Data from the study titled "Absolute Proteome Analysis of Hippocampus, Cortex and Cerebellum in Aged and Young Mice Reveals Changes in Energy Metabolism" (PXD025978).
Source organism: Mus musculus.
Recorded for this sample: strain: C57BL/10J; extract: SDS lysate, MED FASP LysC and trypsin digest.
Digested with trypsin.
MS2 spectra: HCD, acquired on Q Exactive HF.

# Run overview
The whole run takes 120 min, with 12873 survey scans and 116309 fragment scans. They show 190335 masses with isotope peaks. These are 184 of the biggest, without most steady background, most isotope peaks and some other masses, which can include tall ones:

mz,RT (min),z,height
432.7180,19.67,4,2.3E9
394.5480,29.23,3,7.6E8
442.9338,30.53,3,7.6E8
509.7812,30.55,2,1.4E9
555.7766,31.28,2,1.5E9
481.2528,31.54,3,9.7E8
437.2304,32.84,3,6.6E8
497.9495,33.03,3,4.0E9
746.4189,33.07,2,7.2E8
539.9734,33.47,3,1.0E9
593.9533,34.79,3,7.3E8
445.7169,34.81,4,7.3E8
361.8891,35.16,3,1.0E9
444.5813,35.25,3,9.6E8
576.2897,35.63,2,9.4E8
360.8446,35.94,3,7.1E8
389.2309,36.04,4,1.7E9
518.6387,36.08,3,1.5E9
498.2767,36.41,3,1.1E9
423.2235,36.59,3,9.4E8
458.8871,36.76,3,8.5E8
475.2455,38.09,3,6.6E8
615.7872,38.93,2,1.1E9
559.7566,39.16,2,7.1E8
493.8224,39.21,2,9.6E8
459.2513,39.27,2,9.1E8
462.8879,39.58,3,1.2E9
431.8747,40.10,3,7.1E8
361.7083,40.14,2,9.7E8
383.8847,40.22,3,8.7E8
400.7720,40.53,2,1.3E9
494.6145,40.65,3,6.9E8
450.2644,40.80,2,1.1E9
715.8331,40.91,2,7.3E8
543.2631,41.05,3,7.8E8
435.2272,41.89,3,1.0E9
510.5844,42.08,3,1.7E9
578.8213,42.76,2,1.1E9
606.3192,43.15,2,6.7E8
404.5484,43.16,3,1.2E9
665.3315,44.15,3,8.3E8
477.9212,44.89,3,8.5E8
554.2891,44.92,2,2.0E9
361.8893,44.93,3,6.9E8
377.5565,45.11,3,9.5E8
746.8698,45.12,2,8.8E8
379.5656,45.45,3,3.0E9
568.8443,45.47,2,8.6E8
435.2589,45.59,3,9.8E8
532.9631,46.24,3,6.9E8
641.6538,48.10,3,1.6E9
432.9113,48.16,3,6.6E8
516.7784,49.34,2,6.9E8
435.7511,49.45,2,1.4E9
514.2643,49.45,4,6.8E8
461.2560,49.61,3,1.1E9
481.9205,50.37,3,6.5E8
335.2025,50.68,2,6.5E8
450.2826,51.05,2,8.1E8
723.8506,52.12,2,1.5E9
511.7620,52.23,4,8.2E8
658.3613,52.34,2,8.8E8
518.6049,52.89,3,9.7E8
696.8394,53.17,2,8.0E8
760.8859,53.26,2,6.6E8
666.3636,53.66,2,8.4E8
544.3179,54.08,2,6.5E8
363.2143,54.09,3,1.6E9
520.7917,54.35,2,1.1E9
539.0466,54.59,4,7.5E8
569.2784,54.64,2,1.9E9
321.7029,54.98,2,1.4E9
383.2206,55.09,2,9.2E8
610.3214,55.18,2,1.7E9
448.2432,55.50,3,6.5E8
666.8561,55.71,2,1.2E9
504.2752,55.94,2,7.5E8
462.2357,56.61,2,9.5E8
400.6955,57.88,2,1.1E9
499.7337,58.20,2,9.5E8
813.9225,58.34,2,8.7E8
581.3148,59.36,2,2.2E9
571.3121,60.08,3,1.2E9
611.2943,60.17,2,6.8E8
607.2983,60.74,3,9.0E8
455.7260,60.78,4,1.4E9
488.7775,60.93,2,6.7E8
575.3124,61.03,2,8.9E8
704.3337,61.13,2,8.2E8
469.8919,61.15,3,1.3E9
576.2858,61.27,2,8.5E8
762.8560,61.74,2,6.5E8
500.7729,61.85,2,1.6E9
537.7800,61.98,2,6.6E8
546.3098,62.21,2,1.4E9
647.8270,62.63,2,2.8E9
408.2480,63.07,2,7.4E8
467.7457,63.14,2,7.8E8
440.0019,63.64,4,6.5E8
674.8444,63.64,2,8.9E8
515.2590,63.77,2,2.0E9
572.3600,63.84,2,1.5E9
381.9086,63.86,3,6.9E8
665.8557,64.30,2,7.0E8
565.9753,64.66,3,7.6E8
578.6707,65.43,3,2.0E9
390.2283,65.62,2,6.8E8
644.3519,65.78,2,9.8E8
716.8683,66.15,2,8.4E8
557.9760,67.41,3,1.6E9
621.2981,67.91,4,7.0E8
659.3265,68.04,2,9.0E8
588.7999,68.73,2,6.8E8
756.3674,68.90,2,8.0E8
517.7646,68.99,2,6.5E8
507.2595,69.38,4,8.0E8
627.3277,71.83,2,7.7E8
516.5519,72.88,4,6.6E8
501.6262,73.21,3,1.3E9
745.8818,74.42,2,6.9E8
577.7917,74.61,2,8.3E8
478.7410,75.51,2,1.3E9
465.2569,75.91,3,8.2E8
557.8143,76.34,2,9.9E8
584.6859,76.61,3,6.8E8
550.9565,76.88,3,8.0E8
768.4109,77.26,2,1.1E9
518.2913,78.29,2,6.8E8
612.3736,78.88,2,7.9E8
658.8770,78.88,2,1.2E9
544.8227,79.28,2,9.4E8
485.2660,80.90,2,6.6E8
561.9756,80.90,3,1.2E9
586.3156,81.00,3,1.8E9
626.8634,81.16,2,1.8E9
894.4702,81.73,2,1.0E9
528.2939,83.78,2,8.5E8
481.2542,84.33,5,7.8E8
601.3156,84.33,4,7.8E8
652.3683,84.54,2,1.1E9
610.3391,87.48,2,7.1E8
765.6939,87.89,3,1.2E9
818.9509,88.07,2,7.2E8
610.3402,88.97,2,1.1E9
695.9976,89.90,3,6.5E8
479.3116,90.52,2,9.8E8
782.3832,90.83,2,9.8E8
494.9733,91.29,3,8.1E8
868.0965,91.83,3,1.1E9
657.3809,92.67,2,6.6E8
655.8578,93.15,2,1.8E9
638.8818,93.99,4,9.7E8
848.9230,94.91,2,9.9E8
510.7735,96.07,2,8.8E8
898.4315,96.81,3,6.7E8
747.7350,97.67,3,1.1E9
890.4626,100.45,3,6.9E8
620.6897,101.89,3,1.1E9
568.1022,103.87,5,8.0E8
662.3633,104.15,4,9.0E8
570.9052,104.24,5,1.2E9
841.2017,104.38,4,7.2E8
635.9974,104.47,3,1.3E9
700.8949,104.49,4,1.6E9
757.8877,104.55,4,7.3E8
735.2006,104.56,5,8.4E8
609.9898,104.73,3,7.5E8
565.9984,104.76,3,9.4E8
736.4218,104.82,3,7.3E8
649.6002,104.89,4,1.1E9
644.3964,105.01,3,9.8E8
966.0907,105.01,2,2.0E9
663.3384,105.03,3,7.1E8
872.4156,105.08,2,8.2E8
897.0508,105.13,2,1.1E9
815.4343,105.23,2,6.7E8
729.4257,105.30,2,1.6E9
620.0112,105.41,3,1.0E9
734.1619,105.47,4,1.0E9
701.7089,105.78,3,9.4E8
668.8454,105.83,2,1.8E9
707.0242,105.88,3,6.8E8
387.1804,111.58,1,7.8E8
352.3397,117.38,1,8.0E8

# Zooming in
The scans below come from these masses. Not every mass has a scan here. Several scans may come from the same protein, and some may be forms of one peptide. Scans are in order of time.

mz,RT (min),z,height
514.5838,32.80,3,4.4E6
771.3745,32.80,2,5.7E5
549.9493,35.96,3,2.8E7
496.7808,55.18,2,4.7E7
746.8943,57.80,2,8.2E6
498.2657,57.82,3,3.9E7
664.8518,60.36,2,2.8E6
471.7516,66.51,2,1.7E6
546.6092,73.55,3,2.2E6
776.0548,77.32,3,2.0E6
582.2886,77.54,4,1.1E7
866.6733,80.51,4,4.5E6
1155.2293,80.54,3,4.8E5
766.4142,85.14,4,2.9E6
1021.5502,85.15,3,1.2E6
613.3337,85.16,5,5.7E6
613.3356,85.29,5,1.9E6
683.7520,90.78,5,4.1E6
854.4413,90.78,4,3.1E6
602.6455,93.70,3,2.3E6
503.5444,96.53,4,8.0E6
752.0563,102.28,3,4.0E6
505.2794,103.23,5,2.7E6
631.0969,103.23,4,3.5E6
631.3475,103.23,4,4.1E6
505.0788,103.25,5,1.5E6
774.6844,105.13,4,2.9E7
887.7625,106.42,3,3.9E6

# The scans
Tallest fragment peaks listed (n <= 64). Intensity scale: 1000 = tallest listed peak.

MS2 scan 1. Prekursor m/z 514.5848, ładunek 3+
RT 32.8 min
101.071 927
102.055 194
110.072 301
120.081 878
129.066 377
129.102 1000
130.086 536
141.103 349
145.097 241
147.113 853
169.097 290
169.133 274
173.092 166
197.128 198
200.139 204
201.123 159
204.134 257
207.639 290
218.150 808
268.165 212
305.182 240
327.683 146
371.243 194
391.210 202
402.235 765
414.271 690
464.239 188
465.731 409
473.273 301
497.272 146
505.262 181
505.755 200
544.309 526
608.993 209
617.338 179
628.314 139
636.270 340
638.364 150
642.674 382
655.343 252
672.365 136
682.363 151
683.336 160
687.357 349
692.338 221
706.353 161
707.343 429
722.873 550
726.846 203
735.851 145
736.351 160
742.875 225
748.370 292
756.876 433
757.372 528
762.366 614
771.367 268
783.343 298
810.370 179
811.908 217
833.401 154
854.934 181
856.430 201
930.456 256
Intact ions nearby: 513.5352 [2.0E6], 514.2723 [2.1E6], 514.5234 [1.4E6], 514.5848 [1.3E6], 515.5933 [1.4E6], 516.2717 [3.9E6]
Explained peaks: y1-H2O at 129.102 | immonium Q at 101.071 | immonium F at 120.081 | y1 at 147.113 | y4 at 402.235 | y1-NH3 at 130.086 | y6 at 544.309 | b7 at 636.270 | y5 at 473.273 | immonium H at 110.072 | b8 at 783.343 | precursor++ at 771.367 | y2 at 204.134 | y7-NH3 at 655.343 | y3 at 305.182 | y7-H2O++ at 327.683 | y7 at 672.365
What it could be:
  GPHAASDFSQAAPTGK [almost certain]
From: Melanoma-associated antigen D1 (Maged1, Q9QYH6)

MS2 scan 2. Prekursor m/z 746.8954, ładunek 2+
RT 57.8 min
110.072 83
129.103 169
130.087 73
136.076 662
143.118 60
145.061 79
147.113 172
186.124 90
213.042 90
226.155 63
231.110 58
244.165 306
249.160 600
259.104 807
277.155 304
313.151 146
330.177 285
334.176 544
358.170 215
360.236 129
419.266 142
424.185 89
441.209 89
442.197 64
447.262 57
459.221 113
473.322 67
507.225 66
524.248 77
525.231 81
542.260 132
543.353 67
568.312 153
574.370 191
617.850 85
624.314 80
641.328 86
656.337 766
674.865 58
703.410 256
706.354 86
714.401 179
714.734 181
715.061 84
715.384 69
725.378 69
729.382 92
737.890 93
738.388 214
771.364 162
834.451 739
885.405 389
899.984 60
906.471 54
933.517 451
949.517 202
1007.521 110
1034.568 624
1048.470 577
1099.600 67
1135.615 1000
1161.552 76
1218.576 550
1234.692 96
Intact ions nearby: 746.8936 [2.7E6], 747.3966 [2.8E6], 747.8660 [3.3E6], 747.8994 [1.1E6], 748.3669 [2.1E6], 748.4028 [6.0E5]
Explained peaks: y10 at 1135.615 | b3 at 259.104 | y7 at 834.451 | y9 at 1034.568 | y8 at 933.517 | a4 at 330.177 | y6 at 703.410 | b4 at 358.170 | precursor-NH3++ at 738.388 | y5 at 574.370 | y1 at 147.113 | y1-H2O at 129.103 | y10++ at 568.312 | b6-H2O at 542.260 | y3 at 360.236 | b5 at 459.221 | y11 at 1234.692 | precursor-H2O++ at 737.890 | b5-H2O at 441.209 | b7-H2O at 641.328 | y11++ at 617.850 | b2 at 145.061 | y1-NH3 at 130.087 | y4 at 473.322 | b5-NH3 at 442.197 | y12++ at 674.865 | a3 at 231.110
What it could be:
  SGNVTTVMETIGRK [almost certain]
From: Complex I assembly factor ACAD9, mitochondrial (Acad9, Q8JZN5)
Likely interfering peptide: YLGLYNDPNSNPK [z=2] - y2 at 244.165 | b2 at 277.155 | b3 at 334.176 | b4 at 447.262 | y6 at 656.337 | y7 at 771.364 | y8 at 885.405 | y9 at 1048.470 | y10 at 1161.552 | y11 at 1218.576

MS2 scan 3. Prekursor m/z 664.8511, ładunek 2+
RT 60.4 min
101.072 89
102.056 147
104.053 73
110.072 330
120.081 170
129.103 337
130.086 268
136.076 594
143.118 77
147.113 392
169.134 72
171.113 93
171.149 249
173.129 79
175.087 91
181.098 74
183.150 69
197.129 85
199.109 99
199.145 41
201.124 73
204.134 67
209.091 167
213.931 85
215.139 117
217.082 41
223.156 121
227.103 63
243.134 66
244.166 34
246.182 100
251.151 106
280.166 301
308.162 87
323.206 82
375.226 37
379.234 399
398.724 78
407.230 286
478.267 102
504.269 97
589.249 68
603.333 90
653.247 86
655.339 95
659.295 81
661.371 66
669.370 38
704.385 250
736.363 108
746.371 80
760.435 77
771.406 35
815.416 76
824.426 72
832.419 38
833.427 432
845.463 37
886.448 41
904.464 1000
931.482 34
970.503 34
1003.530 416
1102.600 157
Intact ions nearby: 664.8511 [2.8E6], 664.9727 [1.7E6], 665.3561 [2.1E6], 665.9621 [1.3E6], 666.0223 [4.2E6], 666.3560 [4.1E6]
Explained peaks: y8 at 904.464 | y7 at 833.427 | y9 at 1003.530 | y1 at 147.113 | y1-H2O at 129.103 | b4-H2O at 407.230 | y1-NH3 at 130.086 | y6 at 704.385 | VV-CO internal at 171.149 | b2-H2O at 209.091 | y10 at 1102.600 | a1 at 102.056 | b5-H2O at 478.267 | y2 at 246.182 | a2 at 199.109 | y4 at 504.269 | VA internal at 171.113 | y5 at 603.333 | b3-H2O at 308.162 | PV internal at 197.129 | TV-CO internal at 173.129 | VA-CO internal at 143.118 | y7-H2O at 815.416 | TV internal at 201.124 | PV-CO internal at 169.134 | b2 at 227.103 | y8-H2O at 886.448 | VV internal at 199.145 | y3 at 375.226
What it could be:
  EPVVAETVEEVK [almost certain]
From: Large ribosomal subunit protein mL50 (Mrpl50, Q8VDT9)

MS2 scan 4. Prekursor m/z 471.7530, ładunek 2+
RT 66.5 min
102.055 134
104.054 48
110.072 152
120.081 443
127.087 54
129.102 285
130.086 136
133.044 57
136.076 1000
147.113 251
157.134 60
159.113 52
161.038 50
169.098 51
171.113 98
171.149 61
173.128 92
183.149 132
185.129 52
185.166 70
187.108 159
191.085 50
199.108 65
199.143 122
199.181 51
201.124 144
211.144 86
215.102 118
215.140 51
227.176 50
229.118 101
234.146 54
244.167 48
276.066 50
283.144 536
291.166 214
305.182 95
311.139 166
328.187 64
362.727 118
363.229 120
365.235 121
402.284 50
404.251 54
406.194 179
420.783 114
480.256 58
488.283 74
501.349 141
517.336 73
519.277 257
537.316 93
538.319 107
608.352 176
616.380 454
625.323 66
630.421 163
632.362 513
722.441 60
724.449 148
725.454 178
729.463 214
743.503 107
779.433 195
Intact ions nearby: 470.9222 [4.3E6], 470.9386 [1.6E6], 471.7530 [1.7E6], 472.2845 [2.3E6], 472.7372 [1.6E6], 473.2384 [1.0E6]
Explained peaks: immonium Y at 136.076 | a2 at 283.144 | y6 at 632.362 | immonium F at 120.081 | y1-H2O at 129.102 | y5 at 519.277 | y1 at 147.113 | y3 at 291.166 | y7 at 779.433 | y4 at 406.194 | b2 at 311.139 | LN(deam)-CO internal at 201.124 | y1-NH3 at 130.086 | LN(deam) internal at 229.118 | y2 at 234.146 | IL-CO internal at 199.181 | IL internal at 227.176
What it could be:
  YFILN(deam)GSK [almost certain]
From: Complex I assembly factor ACAD9, mitochondrial (Acad9, Q8JZN5)

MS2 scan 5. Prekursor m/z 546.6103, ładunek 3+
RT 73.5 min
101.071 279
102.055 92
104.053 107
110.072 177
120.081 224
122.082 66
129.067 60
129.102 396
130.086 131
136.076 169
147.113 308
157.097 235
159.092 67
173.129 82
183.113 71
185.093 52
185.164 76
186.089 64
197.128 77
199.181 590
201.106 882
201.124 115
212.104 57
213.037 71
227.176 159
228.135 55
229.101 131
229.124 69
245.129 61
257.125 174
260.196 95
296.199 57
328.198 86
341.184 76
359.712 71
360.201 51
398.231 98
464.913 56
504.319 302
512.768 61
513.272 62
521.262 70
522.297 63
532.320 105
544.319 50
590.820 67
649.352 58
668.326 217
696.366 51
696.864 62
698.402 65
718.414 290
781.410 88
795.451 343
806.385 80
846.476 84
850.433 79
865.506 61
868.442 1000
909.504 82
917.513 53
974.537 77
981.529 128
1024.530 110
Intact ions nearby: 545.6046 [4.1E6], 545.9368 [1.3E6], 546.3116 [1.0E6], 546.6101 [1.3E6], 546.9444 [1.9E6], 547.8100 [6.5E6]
Explained peaks: none
What it could be: none found

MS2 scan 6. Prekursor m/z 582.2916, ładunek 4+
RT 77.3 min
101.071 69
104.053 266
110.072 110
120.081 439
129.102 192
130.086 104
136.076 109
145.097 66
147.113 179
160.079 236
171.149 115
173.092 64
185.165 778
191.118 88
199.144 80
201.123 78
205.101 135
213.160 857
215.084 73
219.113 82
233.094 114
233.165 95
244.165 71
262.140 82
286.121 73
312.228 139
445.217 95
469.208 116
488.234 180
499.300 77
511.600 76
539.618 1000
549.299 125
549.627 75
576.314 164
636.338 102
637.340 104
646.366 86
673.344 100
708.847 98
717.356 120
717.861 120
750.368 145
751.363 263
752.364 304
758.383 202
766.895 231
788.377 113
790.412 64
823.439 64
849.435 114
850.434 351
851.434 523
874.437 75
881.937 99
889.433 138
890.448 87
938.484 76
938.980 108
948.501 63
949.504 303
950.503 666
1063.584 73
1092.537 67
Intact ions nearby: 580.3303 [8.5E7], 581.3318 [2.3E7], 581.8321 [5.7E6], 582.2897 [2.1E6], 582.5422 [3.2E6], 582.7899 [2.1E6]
Explained peaks: immonium F at 120.081 | immonium M at 104.053 | y1-H2O at 129.102 | y4 at 488.234 | y1 at 147.113 | y8 at 889.433 | a2 at 205.101 | b2 at 233.094 | y7 at 788.377 | y17++ M+1 at 938.980 | y1-NH3 at 130.086 | y6 at 673.344 | y16++ at 881.937 | y8++ at 445.217 | y2 at 262.140 | y17++ at 938.484 | b3-H2O at 286.121 | b2-H2O at 215.084 | b8 at 948.501
What it could be:
  MTAFIVERDFGGITN(deam)GKPEDK [almost certain]
From: Complex I assembly factor ACAD9, mitochondrial (Acad9, Q8JZN5)

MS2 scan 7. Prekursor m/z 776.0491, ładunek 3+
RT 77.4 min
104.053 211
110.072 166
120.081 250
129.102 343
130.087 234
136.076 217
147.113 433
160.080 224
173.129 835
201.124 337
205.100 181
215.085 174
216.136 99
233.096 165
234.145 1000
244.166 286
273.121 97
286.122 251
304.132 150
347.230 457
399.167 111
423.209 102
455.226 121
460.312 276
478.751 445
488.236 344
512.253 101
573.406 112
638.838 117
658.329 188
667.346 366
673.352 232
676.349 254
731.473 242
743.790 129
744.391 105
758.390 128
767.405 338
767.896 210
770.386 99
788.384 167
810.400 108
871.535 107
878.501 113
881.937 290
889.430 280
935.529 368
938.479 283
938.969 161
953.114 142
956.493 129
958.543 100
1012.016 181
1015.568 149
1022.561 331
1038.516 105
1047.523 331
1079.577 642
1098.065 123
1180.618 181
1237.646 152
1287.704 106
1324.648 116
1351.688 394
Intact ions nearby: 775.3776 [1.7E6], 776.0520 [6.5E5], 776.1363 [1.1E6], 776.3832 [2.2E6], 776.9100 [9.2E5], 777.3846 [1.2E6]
The same neutral mass as scan 6, in a different charge state and at about the same time. Recurring here: that scan's b2, y1, y4, y6, y7, y8, y16++ and y17++.
Explained peaks: y1 at 147.113 | y4 at 488.236 | y1-H2O at 129.102 | y19++ at 1047.523 | y16++ at 881.937 | y17++ at 938.479 | y8 at 889.430 | b3-H2O at 286.122 | immonium F at 120.081 | y1-NH3 at 130.087 | y6 at 673.352 | immonium M at 104.053 | y18++ at 1012.016 | a2 at 205.100 | b2-H2O at 215.085 | y7 at 788.384 | b2 at 233.096 | b3 at 304.132 | y20++ at 1098.065 | b12 at 1324.648 | y19-H2O++ at 1038.516 | precursor-NH3+++ at 770.386
What it could be:
  MTAFIVERDFGGITN(deam)GKPEDK [almost certain]
From: Complex I assembly factor ACAD9, mitochondrial (Acad9, Q8JZN5)

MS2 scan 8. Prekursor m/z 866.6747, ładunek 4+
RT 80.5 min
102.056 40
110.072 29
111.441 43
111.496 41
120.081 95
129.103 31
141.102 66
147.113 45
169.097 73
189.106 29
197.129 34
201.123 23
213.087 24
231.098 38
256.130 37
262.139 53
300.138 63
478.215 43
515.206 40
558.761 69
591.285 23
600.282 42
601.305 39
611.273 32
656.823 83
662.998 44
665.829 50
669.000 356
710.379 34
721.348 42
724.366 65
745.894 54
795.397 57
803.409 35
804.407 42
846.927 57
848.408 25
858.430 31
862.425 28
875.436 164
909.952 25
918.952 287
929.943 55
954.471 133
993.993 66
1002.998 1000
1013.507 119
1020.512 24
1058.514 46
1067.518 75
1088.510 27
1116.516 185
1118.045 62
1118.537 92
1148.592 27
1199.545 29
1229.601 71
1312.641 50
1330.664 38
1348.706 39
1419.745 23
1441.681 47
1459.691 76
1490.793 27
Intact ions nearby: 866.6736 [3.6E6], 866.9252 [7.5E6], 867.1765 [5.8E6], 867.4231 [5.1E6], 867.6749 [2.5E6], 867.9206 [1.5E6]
Explained peaks: y20++ at 1002.998 | y20+++ at 669.000 | y18++ at 918.952 | b11 at 1116.516 | y17++ at 875.436 | y19++ at 954.471 | b10 at 1013.507 | immonium F at 120.081 | y22++ M+1 at 1118.537 | b13-H2O++ at 656.823 | b14 at 1459.691 | y21++ at 1067.518 | PA internal at 169.097 | b12 at 1229.601 | b11++ at 558.761 | PA-CO internal at 141.102 | y20-H2O++ at 993.993 | b7 at 724.366 | y22++ at 1118.045 | b8 at 795.397 | y16++ at 846.927 | b19++ at 929.943 | y14++ at 745.894 | y2 at 262.139 | b13-H2O at 1312.641 | b13++ at 665.829 | b14-H2O at 1441.681 | y21-H2O++ at 1058.514 | y1 at 147.113 | y4 at 478.215 | b14-H2O++ at 721.348 | PASGSD internal at 515.206 | immonium E at 102.056 | y12 at 1348.706 | y4-NH3++ at 231.098 | PAS internal at 256.130 | y15++ at 803.409 | y13++ at 710.379 | b6 at 611.273 | y1-H2O at 129.103 | immonium H at 110.072 | y10 at 1148.592 | y14 at 1490.793 | y18-H2O++ at 909.952 | b2 at 201.123 | y13 at 1419.745
What it could be:
  LSSGEHIAAFCLTEPASGSDAASIQTRATLSEDK [almost certain]
From: Complex I assembly factor ACAD9, mitochondrial (Acad9, Q8JZN5)

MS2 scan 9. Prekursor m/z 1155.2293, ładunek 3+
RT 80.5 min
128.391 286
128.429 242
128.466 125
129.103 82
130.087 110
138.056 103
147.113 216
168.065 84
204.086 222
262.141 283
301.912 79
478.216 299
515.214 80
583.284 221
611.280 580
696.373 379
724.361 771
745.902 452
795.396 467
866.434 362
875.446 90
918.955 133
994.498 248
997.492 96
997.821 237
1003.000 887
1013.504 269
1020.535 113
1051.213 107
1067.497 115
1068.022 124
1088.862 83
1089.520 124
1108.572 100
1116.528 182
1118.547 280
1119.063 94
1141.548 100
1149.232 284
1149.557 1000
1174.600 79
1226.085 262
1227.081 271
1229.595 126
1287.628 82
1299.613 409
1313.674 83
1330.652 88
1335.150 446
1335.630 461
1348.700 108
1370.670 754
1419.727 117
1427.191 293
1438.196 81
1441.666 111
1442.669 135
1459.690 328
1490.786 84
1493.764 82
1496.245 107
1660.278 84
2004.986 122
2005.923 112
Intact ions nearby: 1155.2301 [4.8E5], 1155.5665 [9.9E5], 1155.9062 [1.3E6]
The same neutral mass as scan 8, in a different charge state and at about the same time. Shared peaks include scan 8's y12, y13, y14, y14++, y17++, y18++, y20++ and y21++.
Explained peaks: precursor-NH3+++ at 1149.557 | y20++ at 1003.000 | b7 at 724.361 | y27++ at 1370.670 | b6 at 611.280 | b8 at 795.396 | y14++ at 745.902 | y26++ at 1335.150 | y25++ at 1299.613 | a7 at 696.373 | b9 at 866.434 | b14 at 1459.690 | y4 at 478.216 | y28++ at 1427.191 | precursor-H2O+++ at 1149.232 | y2 at 262.141 | b10 at 1013.504 | y24++ at 1226.085 | y20-NH3++ at 994.498 | a6 at 583.284 | y1 at 147.113 | b11 at 1116.528 | b14-H2O M+1 at 1442.669 | y18++ at 918.955 | b12 at 1229.595 | y20 at 2004.986 | y13 at 1419.727 | y21++ at 1067.497 | y9 at 1020.535 | b14-H2O at 1441.666 | y1-NH3 at 130.087 | y12 at 1348.700 | y17++ at 875.446 | b13 at 1330.652 | y14 at 1490.786 | y1-H2O at 129.103 | PASGSD internal at 515.214 | y23++ at 1174.600
What it could be:
  LSSGEHIAAFCLTEPASGSDAASIQTRATLSEDK [almost certain]
From: Complex I assembly factor ACAD9, mitochondrial (Acad9, Q8JZN5)

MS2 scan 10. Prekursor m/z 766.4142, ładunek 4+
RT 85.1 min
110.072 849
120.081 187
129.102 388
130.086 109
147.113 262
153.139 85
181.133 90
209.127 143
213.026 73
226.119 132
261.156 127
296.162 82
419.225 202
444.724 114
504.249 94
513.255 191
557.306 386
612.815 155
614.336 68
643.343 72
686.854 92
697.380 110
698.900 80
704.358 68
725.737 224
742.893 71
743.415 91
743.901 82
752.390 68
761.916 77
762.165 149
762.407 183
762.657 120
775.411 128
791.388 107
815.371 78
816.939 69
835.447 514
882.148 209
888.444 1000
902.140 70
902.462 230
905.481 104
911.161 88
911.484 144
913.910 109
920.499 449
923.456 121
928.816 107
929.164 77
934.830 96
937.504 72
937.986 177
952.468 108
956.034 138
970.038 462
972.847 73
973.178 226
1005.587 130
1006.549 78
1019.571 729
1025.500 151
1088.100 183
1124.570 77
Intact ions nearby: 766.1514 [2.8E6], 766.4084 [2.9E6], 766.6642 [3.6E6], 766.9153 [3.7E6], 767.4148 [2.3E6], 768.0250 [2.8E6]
Explained peaks: y9 at 888.444 | immonium H at 110.072 | b20++ at 1019.571 | b16++ at 835.447 | b19++ at 970.038 | b18++ at 920.499 | y1-H2O at 129.102 | b10++ at 557.306 | y1 at 147.113 | b29+++ M+1 at 973.178 | b21+++ at 725.737 | b26+++ at 882.148 | y4 at 419.225 | y10++ at 513.255 | b21++ at 1088.100 | y10 at 1025.500 | precursor-H2O++++ M+1 at 762.165 | y2 at 261.156 | y9++ at 444.724 | y14++ at 697.380 | y1-NH3 at 130.086 | y8 at 791.388 | b28+++ at 934.830 | y10-H2O++ at 504.249 | b13++ at 698.900 | precursor-H2O++++ at 761.916 | y11 at 1124.570 | b29+++ at 972.847 | y7 at 704.358
What it could be:
  LRDSLGRTVDLGLTGDLGVVHPSLGDSANK [highly likely]
From: Complex I assembly factor ACAD9, mitochondrial (Acad9, Q8JZN5)

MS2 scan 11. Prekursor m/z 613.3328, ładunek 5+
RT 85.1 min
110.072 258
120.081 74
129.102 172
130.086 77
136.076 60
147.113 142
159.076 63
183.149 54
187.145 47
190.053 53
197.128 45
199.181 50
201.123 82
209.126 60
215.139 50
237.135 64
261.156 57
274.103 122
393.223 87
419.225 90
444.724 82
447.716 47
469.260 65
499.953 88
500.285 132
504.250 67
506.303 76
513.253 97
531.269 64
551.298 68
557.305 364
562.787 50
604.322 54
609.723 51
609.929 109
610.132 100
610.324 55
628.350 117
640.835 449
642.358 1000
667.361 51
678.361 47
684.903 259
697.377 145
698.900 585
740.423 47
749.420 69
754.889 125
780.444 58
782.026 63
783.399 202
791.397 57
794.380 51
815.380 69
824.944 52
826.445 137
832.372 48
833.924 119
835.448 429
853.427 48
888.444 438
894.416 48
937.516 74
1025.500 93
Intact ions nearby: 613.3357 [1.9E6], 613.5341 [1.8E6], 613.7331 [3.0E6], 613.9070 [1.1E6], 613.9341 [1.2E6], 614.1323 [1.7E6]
Same neutral mass as scan 10, in a different charge state and at about the same time. The peaks in common include scan 10's y2, y4, y8, y9, y9++, y10, y10++ and y14++.
Explained peaks: b6 at 642.358 | b13++ at 698.900 | y13++ at 640.835 | y9 at 888.444 | b16++ at 835.448 | b10++ at 557.305 | immonium H at 110.072 | y16++ at 783.399 | y1-H2O at 129.102 | y14++ at 697.377 | y1 at 147.113 | b16-H2O++ at 826.445 | b14+++ M+1 at 500.285 | y15++ at 754.889 | TGD internal at 274.103 | y17++ at 833.924 | precursor-NH3^5 at 609.929 | precursor-NH3^5 M+1 at 610.132 | y10++ at 513.253 | y10 at 1025.500 | y4 at 419.225 | b14+++ at 499.953 | GVVH internal at 393.223 | SL internal at 201.123 | y9++ at 444.724 | y1-NH3 at 130.086 | b14++ at 749.420 | y10-H2O++ at 504.250 | VH internal at 237.135 | TG internal at 159.076 | b7-H2O at 780.444 | y8 at 791.397 | y2 at 261.156 | precursor-H2O^5 at 609.723 | y11++ at 562.787 | LT internal at 215.139 | b14-H2O++ at 740.423 | LT-CO internal at 187.145 | LT-H2O internal at 197.128
What it could be:
  LRDSLGRTVDLGLTGDLGVVHPSLGDSANK [highly likely]
From: Complex I assembly factor ACAD9, mitochondrial (Acad9, Q8JZN5)

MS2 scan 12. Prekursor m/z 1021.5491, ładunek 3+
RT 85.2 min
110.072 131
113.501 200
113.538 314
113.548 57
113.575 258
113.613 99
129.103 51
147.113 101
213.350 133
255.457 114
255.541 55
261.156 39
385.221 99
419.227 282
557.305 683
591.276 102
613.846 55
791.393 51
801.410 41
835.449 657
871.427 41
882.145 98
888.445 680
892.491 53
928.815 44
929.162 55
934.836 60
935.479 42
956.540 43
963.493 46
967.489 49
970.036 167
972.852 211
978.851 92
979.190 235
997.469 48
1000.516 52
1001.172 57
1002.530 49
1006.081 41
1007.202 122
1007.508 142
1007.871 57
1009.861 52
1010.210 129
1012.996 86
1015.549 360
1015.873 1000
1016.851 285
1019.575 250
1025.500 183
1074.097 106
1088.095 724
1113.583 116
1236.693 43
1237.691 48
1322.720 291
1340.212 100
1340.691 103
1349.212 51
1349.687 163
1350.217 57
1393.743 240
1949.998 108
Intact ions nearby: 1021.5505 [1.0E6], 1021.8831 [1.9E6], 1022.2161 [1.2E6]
The same neutral mass as scan 11, in a different charge state and at about the same time. Recurring here: that scan's b10++, b16++, y1, y2, y4, y8, y9 and y10.
Explained peaks: precursor-NH3+++ at 1015.873 | b21++ at 1088.095 | b10++ at 557.305 | y9 at 888.445 | b16++ at 835.449 | precursor-H2O+++ at 1015.549 | b26++ at 1322.720 | y4 at 419.227 | b20++ at 1019.575 | y14 at 1393.743 | y10 at 1025.500 | b19++ at 970.036 | y10-H2O at 1007.508 | immonium H at 110.072 | b10 at 1113.583 | y6 at 591.276 | y1 at 147.113 | b3 at 385.221 | b11++ at 613.846 | y8 at 791.393 | y1-H2O at 129.103 | b24++ at 1236.693 | y9-NH3 at 871.427 | y2 at 261.156
What it could be:
  LRDSLGRTVDLGLTGDLGVVHPSLGDSANK [highly likely]
From: Complex I assembly factor ACAD9, mitochondrial (Acad9, Q8JZN5)

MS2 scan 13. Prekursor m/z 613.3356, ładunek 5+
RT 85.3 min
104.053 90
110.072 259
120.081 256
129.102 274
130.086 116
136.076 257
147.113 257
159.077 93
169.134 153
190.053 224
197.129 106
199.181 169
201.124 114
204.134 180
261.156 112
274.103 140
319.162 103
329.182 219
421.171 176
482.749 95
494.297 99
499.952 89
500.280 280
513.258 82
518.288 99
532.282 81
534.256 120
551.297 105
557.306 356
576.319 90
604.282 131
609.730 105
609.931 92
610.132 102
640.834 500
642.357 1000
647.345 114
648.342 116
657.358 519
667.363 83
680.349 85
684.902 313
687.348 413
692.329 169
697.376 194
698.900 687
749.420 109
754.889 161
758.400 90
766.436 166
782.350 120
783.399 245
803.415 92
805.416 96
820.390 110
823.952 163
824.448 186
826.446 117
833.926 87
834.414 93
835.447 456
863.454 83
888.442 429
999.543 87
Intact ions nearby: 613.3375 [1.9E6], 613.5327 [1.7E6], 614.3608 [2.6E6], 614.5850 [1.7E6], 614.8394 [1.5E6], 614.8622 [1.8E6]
The same neutral mass as scan 10, in a different charge state and at about the same time. Recurring here: scan 10's b10++, b13++, b16++, y1, y2, y9, y10++ and y14++.
Explained peaks: b6 at 642.357 | b13++ at 698.900 | y13++ at 640.834 | b16++ at 835.447 | y9 at 888.442 | b10++ at 557.306 | y1-H2O at 129.102 | immonium H at 110.072 | y1 at 147.113 | y16++ at 783.399 | GLTG internal at 329.182 | y14++ at 697.376 | y15++ at 754.889 | TGD internal at 274.103 | y5 at 534.256 | b16-H2O++ at 826.446 | y1-NH3 at 130.086 | SL internal at 201.124 | y2 at 261.156 | b14++ at 749.420 | precursor-H2O^5 at 609.730 | precursor-NH3^5 M+1 at 610.132 | TG internal at 159.077 | precursor-NH3^5 at 609.931 | b14+++ at 499.952 | y17++ at 833.926 | y10++ at 513.258
What it could be:
  LRDSLGRTVDLGLTGDLGVVHPSLGDSANK [highly likely]
From: Complex I assembly factor ACAD9, mitochondrial (Acad9, Q8JZN5)

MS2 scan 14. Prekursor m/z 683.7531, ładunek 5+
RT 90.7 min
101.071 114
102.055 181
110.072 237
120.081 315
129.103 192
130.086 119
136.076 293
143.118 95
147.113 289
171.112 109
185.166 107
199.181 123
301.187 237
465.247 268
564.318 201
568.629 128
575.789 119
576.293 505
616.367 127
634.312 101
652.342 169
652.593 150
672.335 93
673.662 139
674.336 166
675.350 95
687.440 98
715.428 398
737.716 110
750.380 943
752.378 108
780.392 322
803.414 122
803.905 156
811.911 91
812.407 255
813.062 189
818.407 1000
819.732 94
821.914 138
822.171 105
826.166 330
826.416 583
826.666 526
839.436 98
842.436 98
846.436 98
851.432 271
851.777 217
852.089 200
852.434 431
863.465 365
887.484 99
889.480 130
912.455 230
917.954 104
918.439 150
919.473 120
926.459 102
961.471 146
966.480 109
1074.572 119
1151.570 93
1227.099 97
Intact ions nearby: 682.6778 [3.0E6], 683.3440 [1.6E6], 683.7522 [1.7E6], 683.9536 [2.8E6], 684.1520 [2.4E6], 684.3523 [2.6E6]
Explained peaks: b22+++ at 818.407 | y8 at 750.380 | y9 at 863.465 | b21+++ at 780.392 | immonium F at 120.081 | y1 at 147.113 | b23+++ at 851.432 | y5 at 465.247 | immonium H at 110.072 | y6 at 564.318 | y1-H2O at 129.103 | immonium E at 102.055 | y1-NH3 at 130.086 | y20++ at 1074.572 | b2 at 171.112 | b12++ at 634.312 | y9-NH3 at 846.436 | b22++ at 1227.099 | y7-H2O at 675.350 | a2 at 143.118
What it could be:
  LGIRGSNTCEVHFENTRVPVENVLGEVGGGFK [highly likely]
From: Complex I assembly factor ACAD9, mitochondrial (Acad9, Q8JZN5)

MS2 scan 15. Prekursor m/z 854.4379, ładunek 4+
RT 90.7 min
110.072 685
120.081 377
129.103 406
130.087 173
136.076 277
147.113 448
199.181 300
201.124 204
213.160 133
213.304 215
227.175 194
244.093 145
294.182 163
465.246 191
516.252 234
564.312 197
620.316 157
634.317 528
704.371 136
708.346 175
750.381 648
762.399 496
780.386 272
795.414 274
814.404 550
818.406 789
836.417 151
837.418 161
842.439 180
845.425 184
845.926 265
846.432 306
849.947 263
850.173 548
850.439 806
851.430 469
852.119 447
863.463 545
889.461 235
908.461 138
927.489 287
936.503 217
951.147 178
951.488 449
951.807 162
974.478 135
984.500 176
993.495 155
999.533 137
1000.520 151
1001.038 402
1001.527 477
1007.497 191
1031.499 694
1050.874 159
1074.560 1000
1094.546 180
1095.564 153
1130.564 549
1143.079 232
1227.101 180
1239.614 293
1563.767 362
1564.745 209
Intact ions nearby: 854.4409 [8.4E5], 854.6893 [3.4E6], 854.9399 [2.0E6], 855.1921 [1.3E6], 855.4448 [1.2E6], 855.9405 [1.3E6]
The same neutral mass as scan 14, at another charge and at about the same time. Shared peaks include that scan's b22+++, b23+++, y1, y5, y6, y8, y9 and y20++.
Explained peaks: y20++ at 1074.560 | b22+++ at 818.406 | b10 at 1031.499 | immonium H at 110.072 | y8 at 750.381 | b11 at 1130.564 | precursor-NH3++++ at 850.173 | y9 at 863.463 | b12++ at 634.317 | y21+++ at 762.399 | b23+++ at 851.430 | b26+++ M+1 at 951.488 | y1 at 147.113 | y1-H2O at 129.103 | immonium F at 120.081 | y9-NH3 at 846.432 | y18-H2O++ at 927.489 | y22+++ at 795.414 | b21+++ at 780.386 | b10++ at 516.252 | y21++ at 1143.079 | y18++ at 936.503 | y6 at 564.312 | b18++ at 1007.497 | y5 at 465.246 | b22++ at 1227.101 | b26+++ at 951.147 | y1-NH3 at 130.087 | y2 at 294.182 | EN internal at 244.093 | VL internal at 213.160
What it could be:
  LGIRGSNTCEVHFENTRVPVENVLGEVGGGFK [highly likely]
From: Complex I assembly factor ACAD9, mitochondrial (Acad9, Q8JZN5)

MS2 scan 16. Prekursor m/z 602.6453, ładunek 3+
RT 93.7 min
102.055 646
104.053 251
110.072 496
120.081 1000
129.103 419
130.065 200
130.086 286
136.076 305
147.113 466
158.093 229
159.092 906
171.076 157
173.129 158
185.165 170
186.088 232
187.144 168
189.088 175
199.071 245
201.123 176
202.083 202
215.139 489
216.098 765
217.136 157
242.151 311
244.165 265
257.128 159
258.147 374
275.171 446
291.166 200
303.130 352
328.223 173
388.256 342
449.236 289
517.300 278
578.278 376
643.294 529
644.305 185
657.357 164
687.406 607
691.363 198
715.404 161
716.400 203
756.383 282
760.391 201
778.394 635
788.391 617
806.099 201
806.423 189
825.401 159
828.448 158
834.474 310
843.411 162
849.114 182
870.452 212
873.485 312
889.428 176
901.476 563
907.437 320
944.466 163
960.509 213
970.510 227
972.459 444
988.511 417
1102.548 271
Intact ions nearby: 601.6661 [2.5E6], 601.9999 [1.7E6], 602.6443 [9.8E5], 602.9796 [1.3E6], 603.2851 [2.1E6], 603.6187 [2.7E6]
Explained peaks: immonium F at 120.081 | immonium E at 102.055 | y6 at 687.406 | b5 at 643.294 | y1 at 147.113 | b8 at 972.459 | y1-H2O at 129.103 | y2-H2O at 258.147 | y7 at 834.474 | y1-NH3 at 130.086 | b6 at 756.383 | y4 at 517.300 | a8 at 944.466 | b7 at 843.411 | b7-H2O at 825.401
What it could be:
  (pyro)-QFNRNLSEFGLIQEK [almost certain]
From: Complex I assembly factor ACAD9, mitochondrial (Acad9, Q8JZN5)

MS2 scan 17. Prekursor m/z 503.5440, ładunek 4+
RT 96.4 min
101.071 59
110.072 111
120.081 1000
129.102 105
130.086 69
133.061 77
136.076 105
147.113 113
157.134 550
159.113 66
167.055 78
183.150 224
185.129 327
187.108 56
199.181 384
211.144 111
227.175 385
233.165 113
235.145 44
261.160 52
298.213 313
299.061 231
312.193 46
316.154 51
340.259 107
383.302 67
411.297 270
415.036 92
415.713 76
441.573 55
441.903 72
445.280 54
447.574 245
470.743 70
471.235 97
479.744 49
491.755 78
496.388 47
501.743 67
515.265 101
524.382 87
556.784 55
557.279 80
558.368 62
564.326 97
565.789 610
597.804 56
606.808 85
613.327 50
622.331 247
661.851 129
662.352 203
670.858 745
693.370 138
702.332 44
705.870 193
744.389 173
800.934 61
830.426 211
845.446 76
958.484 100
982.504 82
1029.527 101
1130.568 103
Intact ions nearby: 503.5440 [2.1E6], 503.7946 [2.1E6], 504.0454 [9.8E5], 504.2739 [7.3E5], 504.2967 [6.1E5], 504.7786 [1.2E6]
Explained peaks: none
What it could be: no reliable match

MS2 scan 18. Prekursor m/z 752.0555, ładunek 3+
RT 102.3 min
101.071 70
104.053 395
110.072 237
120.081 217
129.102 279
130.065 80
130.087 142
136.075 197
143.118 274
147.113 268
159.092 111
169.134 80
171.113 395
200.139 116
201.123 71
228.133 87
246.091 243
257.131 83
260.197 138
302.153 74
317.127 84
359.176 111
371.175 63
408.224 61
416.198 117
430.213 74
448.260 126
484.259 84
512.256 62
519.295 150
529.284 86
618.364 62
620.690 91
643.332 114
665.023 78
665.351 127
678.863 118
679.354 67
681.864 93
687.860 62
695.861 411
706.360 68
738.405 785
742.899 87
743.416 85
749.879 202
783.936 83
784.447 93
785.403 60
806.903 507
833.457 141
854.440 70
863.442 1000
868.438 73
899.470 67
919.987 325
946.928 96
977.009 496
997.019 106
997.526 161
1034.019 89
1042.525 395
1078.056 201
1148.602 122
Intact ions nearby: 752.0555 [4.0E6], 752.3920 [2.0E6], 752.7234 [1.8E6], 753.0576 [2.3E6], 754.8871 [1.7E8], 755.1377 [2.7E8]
Explained peaks: y17++ at 863.442 | b7-H2O at 738.405 | y16++ at 806.903 | y19++ at 977.009 | y20++ at 1042.525 | b2 at 171.113 | immonium M at 104.053 | y18++ at 919.987 | y1-H2O at 129.102 | a2 at 143.118 | y1 at 147.113 | MN internal at 246.091 | immonium F at 120.081 | y15++ at 749.879 | y21++ at 1078.056 | y5 at 519.295 | y1-NH3 at 130.087 | y9 at 833.457 | y2 at 260.197 | y4 at 448.260 | b4 at 416.198 | NI-CO internal at 200.139 | MNI internal at 359.176 | y20-NH3++ at 1034.019 | NI internal at 228.133 | b5 at 529.284 | AMN internal at 317.127 | AMNI internal at 430.213 | b3 at 302.153 | b17++ at 868.438 | y17-H2O++ at 854.440 | y14++ at 706.360 | y6 at 618.364 | b5-NH3 at 512.256 | y9-H2O++ at 408.224
What it could be:
  VAMNILNSGRFSMGSAVAGMLK [almost certain]
From: Complex I assembly factor ACAD9, mitochondrial (Acad9, Q8JZN5)

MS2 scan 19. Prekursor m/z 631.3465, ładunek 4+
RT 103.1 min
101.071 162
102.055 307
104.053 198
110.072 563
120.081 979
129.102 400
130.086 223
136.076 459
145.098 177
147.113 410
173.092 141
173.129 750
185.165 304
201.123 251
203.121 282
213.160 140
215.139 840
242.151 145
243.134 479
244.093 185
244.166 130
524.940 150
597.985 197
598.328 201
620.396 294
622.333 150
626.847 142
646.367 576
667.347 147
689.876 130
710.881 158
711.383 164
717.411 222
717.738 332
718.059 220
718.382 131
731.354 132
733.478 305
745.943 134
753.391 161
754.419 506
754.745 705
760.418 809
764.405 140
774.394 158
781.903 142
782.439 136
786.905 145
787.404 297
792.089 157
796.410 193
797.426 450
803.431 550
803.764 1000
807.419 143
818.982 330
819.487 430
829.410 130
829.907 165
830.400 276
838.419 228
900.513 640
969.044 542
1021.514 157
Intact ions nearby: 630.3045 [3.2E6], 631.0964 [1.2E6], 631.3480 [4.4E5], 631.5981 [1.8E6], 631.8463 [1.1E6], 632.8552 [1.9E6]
Explained peaks: y20+++ M+1 at 803.764 | immonium F at 120.081 | a2 at 215.139 | y19+++ at 760.418 | TV-CO internal at 173.129 | y15++ at 900.513 | y16+++ at 646.367 | immonium H at 110.072 | y20+++ at 803.431 | y16++ at 969.044 | b2 at 243.134 | immonium Y at 136.076 | y14++ M+1 at 819.487 | y1 at 147.113 | y1-H2O at 129.102 | y14++ at 818.982 | immonium E at 102.055 | y6 at 733.478 | y5 at 620.396 | TV internal at 201.123 | b14++ at 838.419 | y1-NH3 at 130.086 | y18+++ at 717.411 | EN internal at 244.093 | b14-NH3++ at 829.907 | precursor-NH3++++ at 626.847 | b14-H2O++ at 829.410
What it could be:
  LEENVHYFGRTVETLLLRFGK at M+1 [almost certain]
From: Complex I assembly factor ACAD9, mitochondrial (Acad9, Q8JZN5)

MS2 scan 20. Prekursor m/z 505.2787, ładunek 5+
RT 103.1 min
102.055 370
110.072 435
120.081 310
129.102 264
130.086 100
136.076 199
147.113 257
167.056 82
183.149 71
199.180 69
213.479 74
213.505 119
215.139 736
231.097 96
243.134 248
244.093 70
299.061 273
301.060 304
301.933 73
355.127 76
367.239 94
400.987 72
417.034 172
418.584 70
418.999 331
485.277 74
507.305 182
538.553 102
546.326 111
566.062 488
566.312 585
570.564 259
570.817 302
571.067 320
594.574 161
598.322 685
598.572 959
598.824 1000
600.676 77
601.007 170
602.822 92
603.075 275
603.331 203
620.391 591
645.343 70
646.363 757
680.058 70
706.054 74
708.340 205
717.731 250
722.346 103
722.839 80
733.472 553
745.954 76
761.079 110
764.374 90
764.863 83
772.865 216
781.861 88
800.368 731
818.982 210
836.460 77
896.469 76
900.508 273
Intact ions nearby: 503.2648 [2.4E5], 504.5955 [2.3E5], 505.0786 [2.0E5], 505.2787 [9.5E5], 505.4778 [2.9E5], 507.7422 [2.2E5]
Explained peaks: y16+++ at 646.363 | a2 at 215.139 | y5 at 620.391 | y6 at 733.472 | immonium H at 110.072 | immonium E at 102.055 | immonium F at 120.081 | y15++ at 900.508 | y1-H2O at 129.102 | y1 at 147.113 | b2 at 243.134 | y14++ at 818.982 | immonium Y at 136.076 | y4 at 507.305 | y15+++ M+1 at 601.007 | y14+++ at 546.326 | b6 at 722.346 | y1-NH3 at 130.086 | y6++ at 367.239 | y15+++ at 600.676
What it could be:
  LEENVHYFGRTVETLLLRFGK at M+1 [highly likely]
From: Complex I assembly factor ACAD9, mitochondrial (Acad9, Q8JZN5)

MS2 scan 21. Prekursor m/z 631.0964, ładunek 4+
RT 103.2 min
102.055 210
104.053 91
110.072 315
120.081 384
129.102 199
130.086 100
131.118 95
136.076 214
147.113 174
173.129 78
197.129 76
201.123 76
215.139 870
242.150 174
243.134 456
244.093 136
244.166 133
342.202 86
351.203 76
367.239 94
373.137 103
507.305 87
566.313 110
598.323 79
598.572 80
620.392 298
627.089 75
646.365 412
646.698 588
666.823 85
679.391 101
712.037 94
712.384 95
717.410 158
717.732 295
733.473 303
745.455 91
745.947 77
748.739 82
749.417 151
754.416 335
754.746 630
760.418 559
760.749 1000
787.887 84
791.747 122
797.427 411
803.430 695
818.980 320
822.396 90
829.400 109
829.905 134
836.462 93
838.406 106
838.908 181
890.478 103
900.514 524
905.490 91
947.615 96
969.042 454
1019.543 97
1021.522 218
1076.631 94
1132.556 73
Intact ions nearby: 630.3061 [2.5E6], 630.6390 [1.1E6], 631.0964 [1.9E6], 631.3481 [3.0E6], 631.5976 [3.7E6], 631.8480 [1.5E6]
Explained peaks: y19+++ M+1 at 760.749 | a2 at 215.139 | y20+++ at 803.430 | y16+++ M+1 at 646.698 | y19+++ at 760.418 | y15++ at 900.514 | b2 at 243.134 | y16++ at 969.042 | y16+++ at 646.365 | immonium F at 120.081 | y14++ at 818.980 | immonium H at 110.072 | y6 at 733.473 | y5 at 620.392 | immonium Y at 136.076 | immonium E at 102.055 | y1-H2O at 129.102 | b14++ M+1 at 838.908 | y1 at 147.113 | y18+++ at 717.410 | EN internal at 244.093 | b14-NH3++ at 829.905 | b14-H2O++ at 829.400 | b14++ at 838.406 | EEN internal at 373.137 | y17+++ at 679.391 | y1-NH3 at 130.086 | y8 at 947.615 | y6++ at 367.239 | y13++ at 745.455 | y4 at 507.305 | b13++ at 787.887 | TV-CO internal at 173.129 | y3 at 351.203 | TV internal at 201.123
What it could be:
  LEENVHYFGRTVETLLLRFGK [almost certain]
From: Complex I assembly factor ACAD9, mitochondrial (Acad9, Q8JZN5)

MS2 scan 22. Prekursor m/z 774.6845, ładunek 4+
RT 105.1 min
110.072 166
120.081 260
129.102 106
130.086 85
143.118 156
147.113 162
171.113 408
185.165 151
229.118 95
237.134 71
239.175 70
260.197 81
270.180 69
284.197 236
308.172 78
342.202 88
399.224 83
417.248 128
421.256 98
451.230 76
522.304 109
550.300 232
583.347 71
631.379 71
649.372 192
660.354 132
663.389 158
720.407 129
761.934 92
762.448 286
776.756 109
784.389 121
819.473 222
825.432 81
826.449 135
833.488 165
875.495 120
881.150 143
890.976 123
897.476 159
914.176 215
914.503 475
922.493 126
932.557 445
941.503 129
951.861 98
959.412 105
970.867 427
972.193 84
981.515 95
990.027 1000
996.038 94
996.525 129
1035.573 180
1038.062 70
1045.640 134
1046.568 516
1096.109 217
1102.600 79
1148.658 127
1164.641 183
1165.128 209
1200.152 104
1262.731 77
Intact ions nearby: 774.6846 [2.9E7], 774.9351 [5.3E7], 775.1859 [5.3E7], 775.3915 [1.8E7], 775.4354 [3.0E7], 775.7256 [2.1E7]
Explained peaks: none
What it could be: not identified

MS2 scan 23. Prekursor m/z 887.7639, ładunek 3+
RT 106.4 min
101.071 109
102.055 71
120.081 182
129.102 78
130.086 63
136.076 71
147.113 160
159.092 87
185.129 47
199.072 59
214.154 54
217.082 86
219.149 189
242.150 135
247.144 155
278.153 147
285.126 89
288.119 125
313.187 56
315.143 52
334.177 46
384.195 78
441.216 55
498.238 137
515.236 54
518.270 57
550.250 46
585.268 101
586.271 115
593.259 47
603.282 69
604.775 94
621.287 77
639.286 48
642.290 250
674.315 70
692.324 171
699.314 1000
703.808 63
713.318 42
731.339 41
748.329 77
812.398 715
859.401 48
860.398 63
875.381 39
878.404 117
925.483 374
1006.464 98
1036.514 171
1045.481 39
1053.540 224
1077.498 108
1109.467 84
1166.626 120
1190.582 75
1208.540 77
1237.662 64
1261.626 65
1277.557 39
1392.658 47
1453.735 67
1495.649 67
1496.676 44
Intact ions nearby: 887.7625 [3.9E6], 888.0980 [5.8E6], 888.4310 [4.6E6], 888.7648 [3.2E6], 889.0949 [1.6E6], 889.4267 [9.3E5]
Explained peaks: y7 at 699.314 | y8 at 812.398 | y9 at 925.483 | y6 at 642.290 | y10 at 1053.540 | a2 at 219.149 | immonium F at 120.081 | b7 at 692.324 | y10-NH3 at 1036.514 | y1 at 147.113 | b2 at 247.144 | y2 at 278.153 | y4 at 498.238 | LQ internal at 242.150 | SEA internal at 288.119 | y11 at 1166.626 | b8 at 878.404 | immonium Q at 101.071 | y5 at 585.268 | b9 at 1006.464 | immonium W at 159.092 | SE internal at 217.082 | b10 at 1109.467 | y1-H2O at 129.102 | b6 at 621.287 | b11 at 1208.540 | immonium E at 102.055 | immonium Y at 136.076 | b7-H2O at 674.315 | b6-H2O at 603.282 | b14 at 1495.649 | y14 at 1453.735 | y12 at 1237.662 | b8-H2O at 860.398 | y1-NH3 at 130.086 | SE-H2O internal at 199.072 | y10-H2O++ at 518.270 | ALQ internal at 313.187 | y3 at 441.216 | LQ-CO internal at 214.154 | WQ internal at 315.143 | AL internal at 185.129 | b5 at 550.250 | b3 at 334.177 | b12-H2O at 1277.557
What it could be:
  VFSSEAAWQCVSEALQILGGSGYMK [almost certain]
From: Complex I assembly factor ACAD9, mitochondrial (Acad9, Q8JZN5)

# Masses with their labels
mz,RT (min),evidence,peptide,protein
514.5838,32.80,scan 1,GPHAASDFSQAAPTGK,Maged1
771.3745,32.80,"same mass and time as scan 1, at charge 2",GPHAASDFSQAAPTGK,Maged1
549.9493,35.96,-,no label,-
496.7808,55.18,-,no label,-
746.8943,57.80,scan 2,SGNVTTVMETIGRK,Acad9
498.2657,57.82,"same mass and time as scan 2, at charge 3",SGNVTTVMETIGRK,Acad9
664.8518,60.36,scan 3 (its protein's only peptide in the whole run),EPVVAETVEEVK,Mrpl50 (rests on one peptide)
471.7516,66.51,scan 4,YFILN(deam)GSK,Acad9
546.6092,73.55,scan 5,no label,-
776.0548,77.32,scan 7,MTAFIVERDFGGITN(deam)GKPEDK,Acad9
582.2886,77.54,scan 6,MTAFIVERDFGGITN(deam)GKPEDK,Acad9
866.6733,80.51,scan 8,LSSGEHIAAFCLTEPASGSDAASIQTRATLSEDK,Acad9
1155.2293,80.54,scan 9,LSSGEHIAAFCLTEPASGSDAASIQTRATLSEDK,Acad9
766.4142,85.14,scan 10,LRDSLGRTVDLGLTGDLGVVHPSLGDSANK,Acad9
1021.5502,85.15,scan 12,LRDSLGRTVDLGLTGDLGVVHPSLGDSANK,Acad9
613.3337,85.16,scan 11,LRDSLGRTVDLGLTGDLGVVHPSLGDSANK,Acad9
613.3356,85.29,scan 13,LRDSLGRTVDLGLTGDLGVVHPSLGDSANK,Acad9
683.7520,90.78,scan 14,LGIRGSNTCEVHFENTRVPVENVLGEVGGGFK,Acad9
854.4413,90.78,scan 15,LGIRGSNTCEVHFENTRVPVENVLGEVGGGFK,Acad9
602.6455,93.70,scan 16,(pyro)-QFNRNLSEFGLIQEK,Acad9
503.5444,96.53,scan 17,no label,-
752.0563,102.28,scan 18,VAMNILNSGRFSMGSAVAGMLK,Acad9
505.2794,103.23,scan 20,LEENVHYFGRTVETLLLRFGK at M+1,Acad9
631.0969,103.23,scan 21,LEENVHYFGRTVETLLLRFGK,Acad9
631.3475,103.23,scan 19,LEENVHYFGRTVETLLLRFGK at M+1,Acad9
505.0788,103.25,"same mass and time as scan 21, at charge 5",LEENVHYFGRTVETLLLRFGK,Acad9
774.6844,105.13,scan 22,no label,-
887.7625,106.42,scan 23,VFSSEAAWQCVSEALQILGGSGYMK,Acad9

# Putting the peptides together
- Scans 2, 4, 6, 7, 8, 9, 10, 11, 12, 13, 14, 15, 16, 18, 19, 20, 21 and 23: 10 peptides of Complex I assembly factor ACAD9, mitochondrial (Acad9, Q8JZN5). These scans cover residues 173-206, 208-215, 246-320, 335-349, 388-412 and 461-525 of its 625 residues.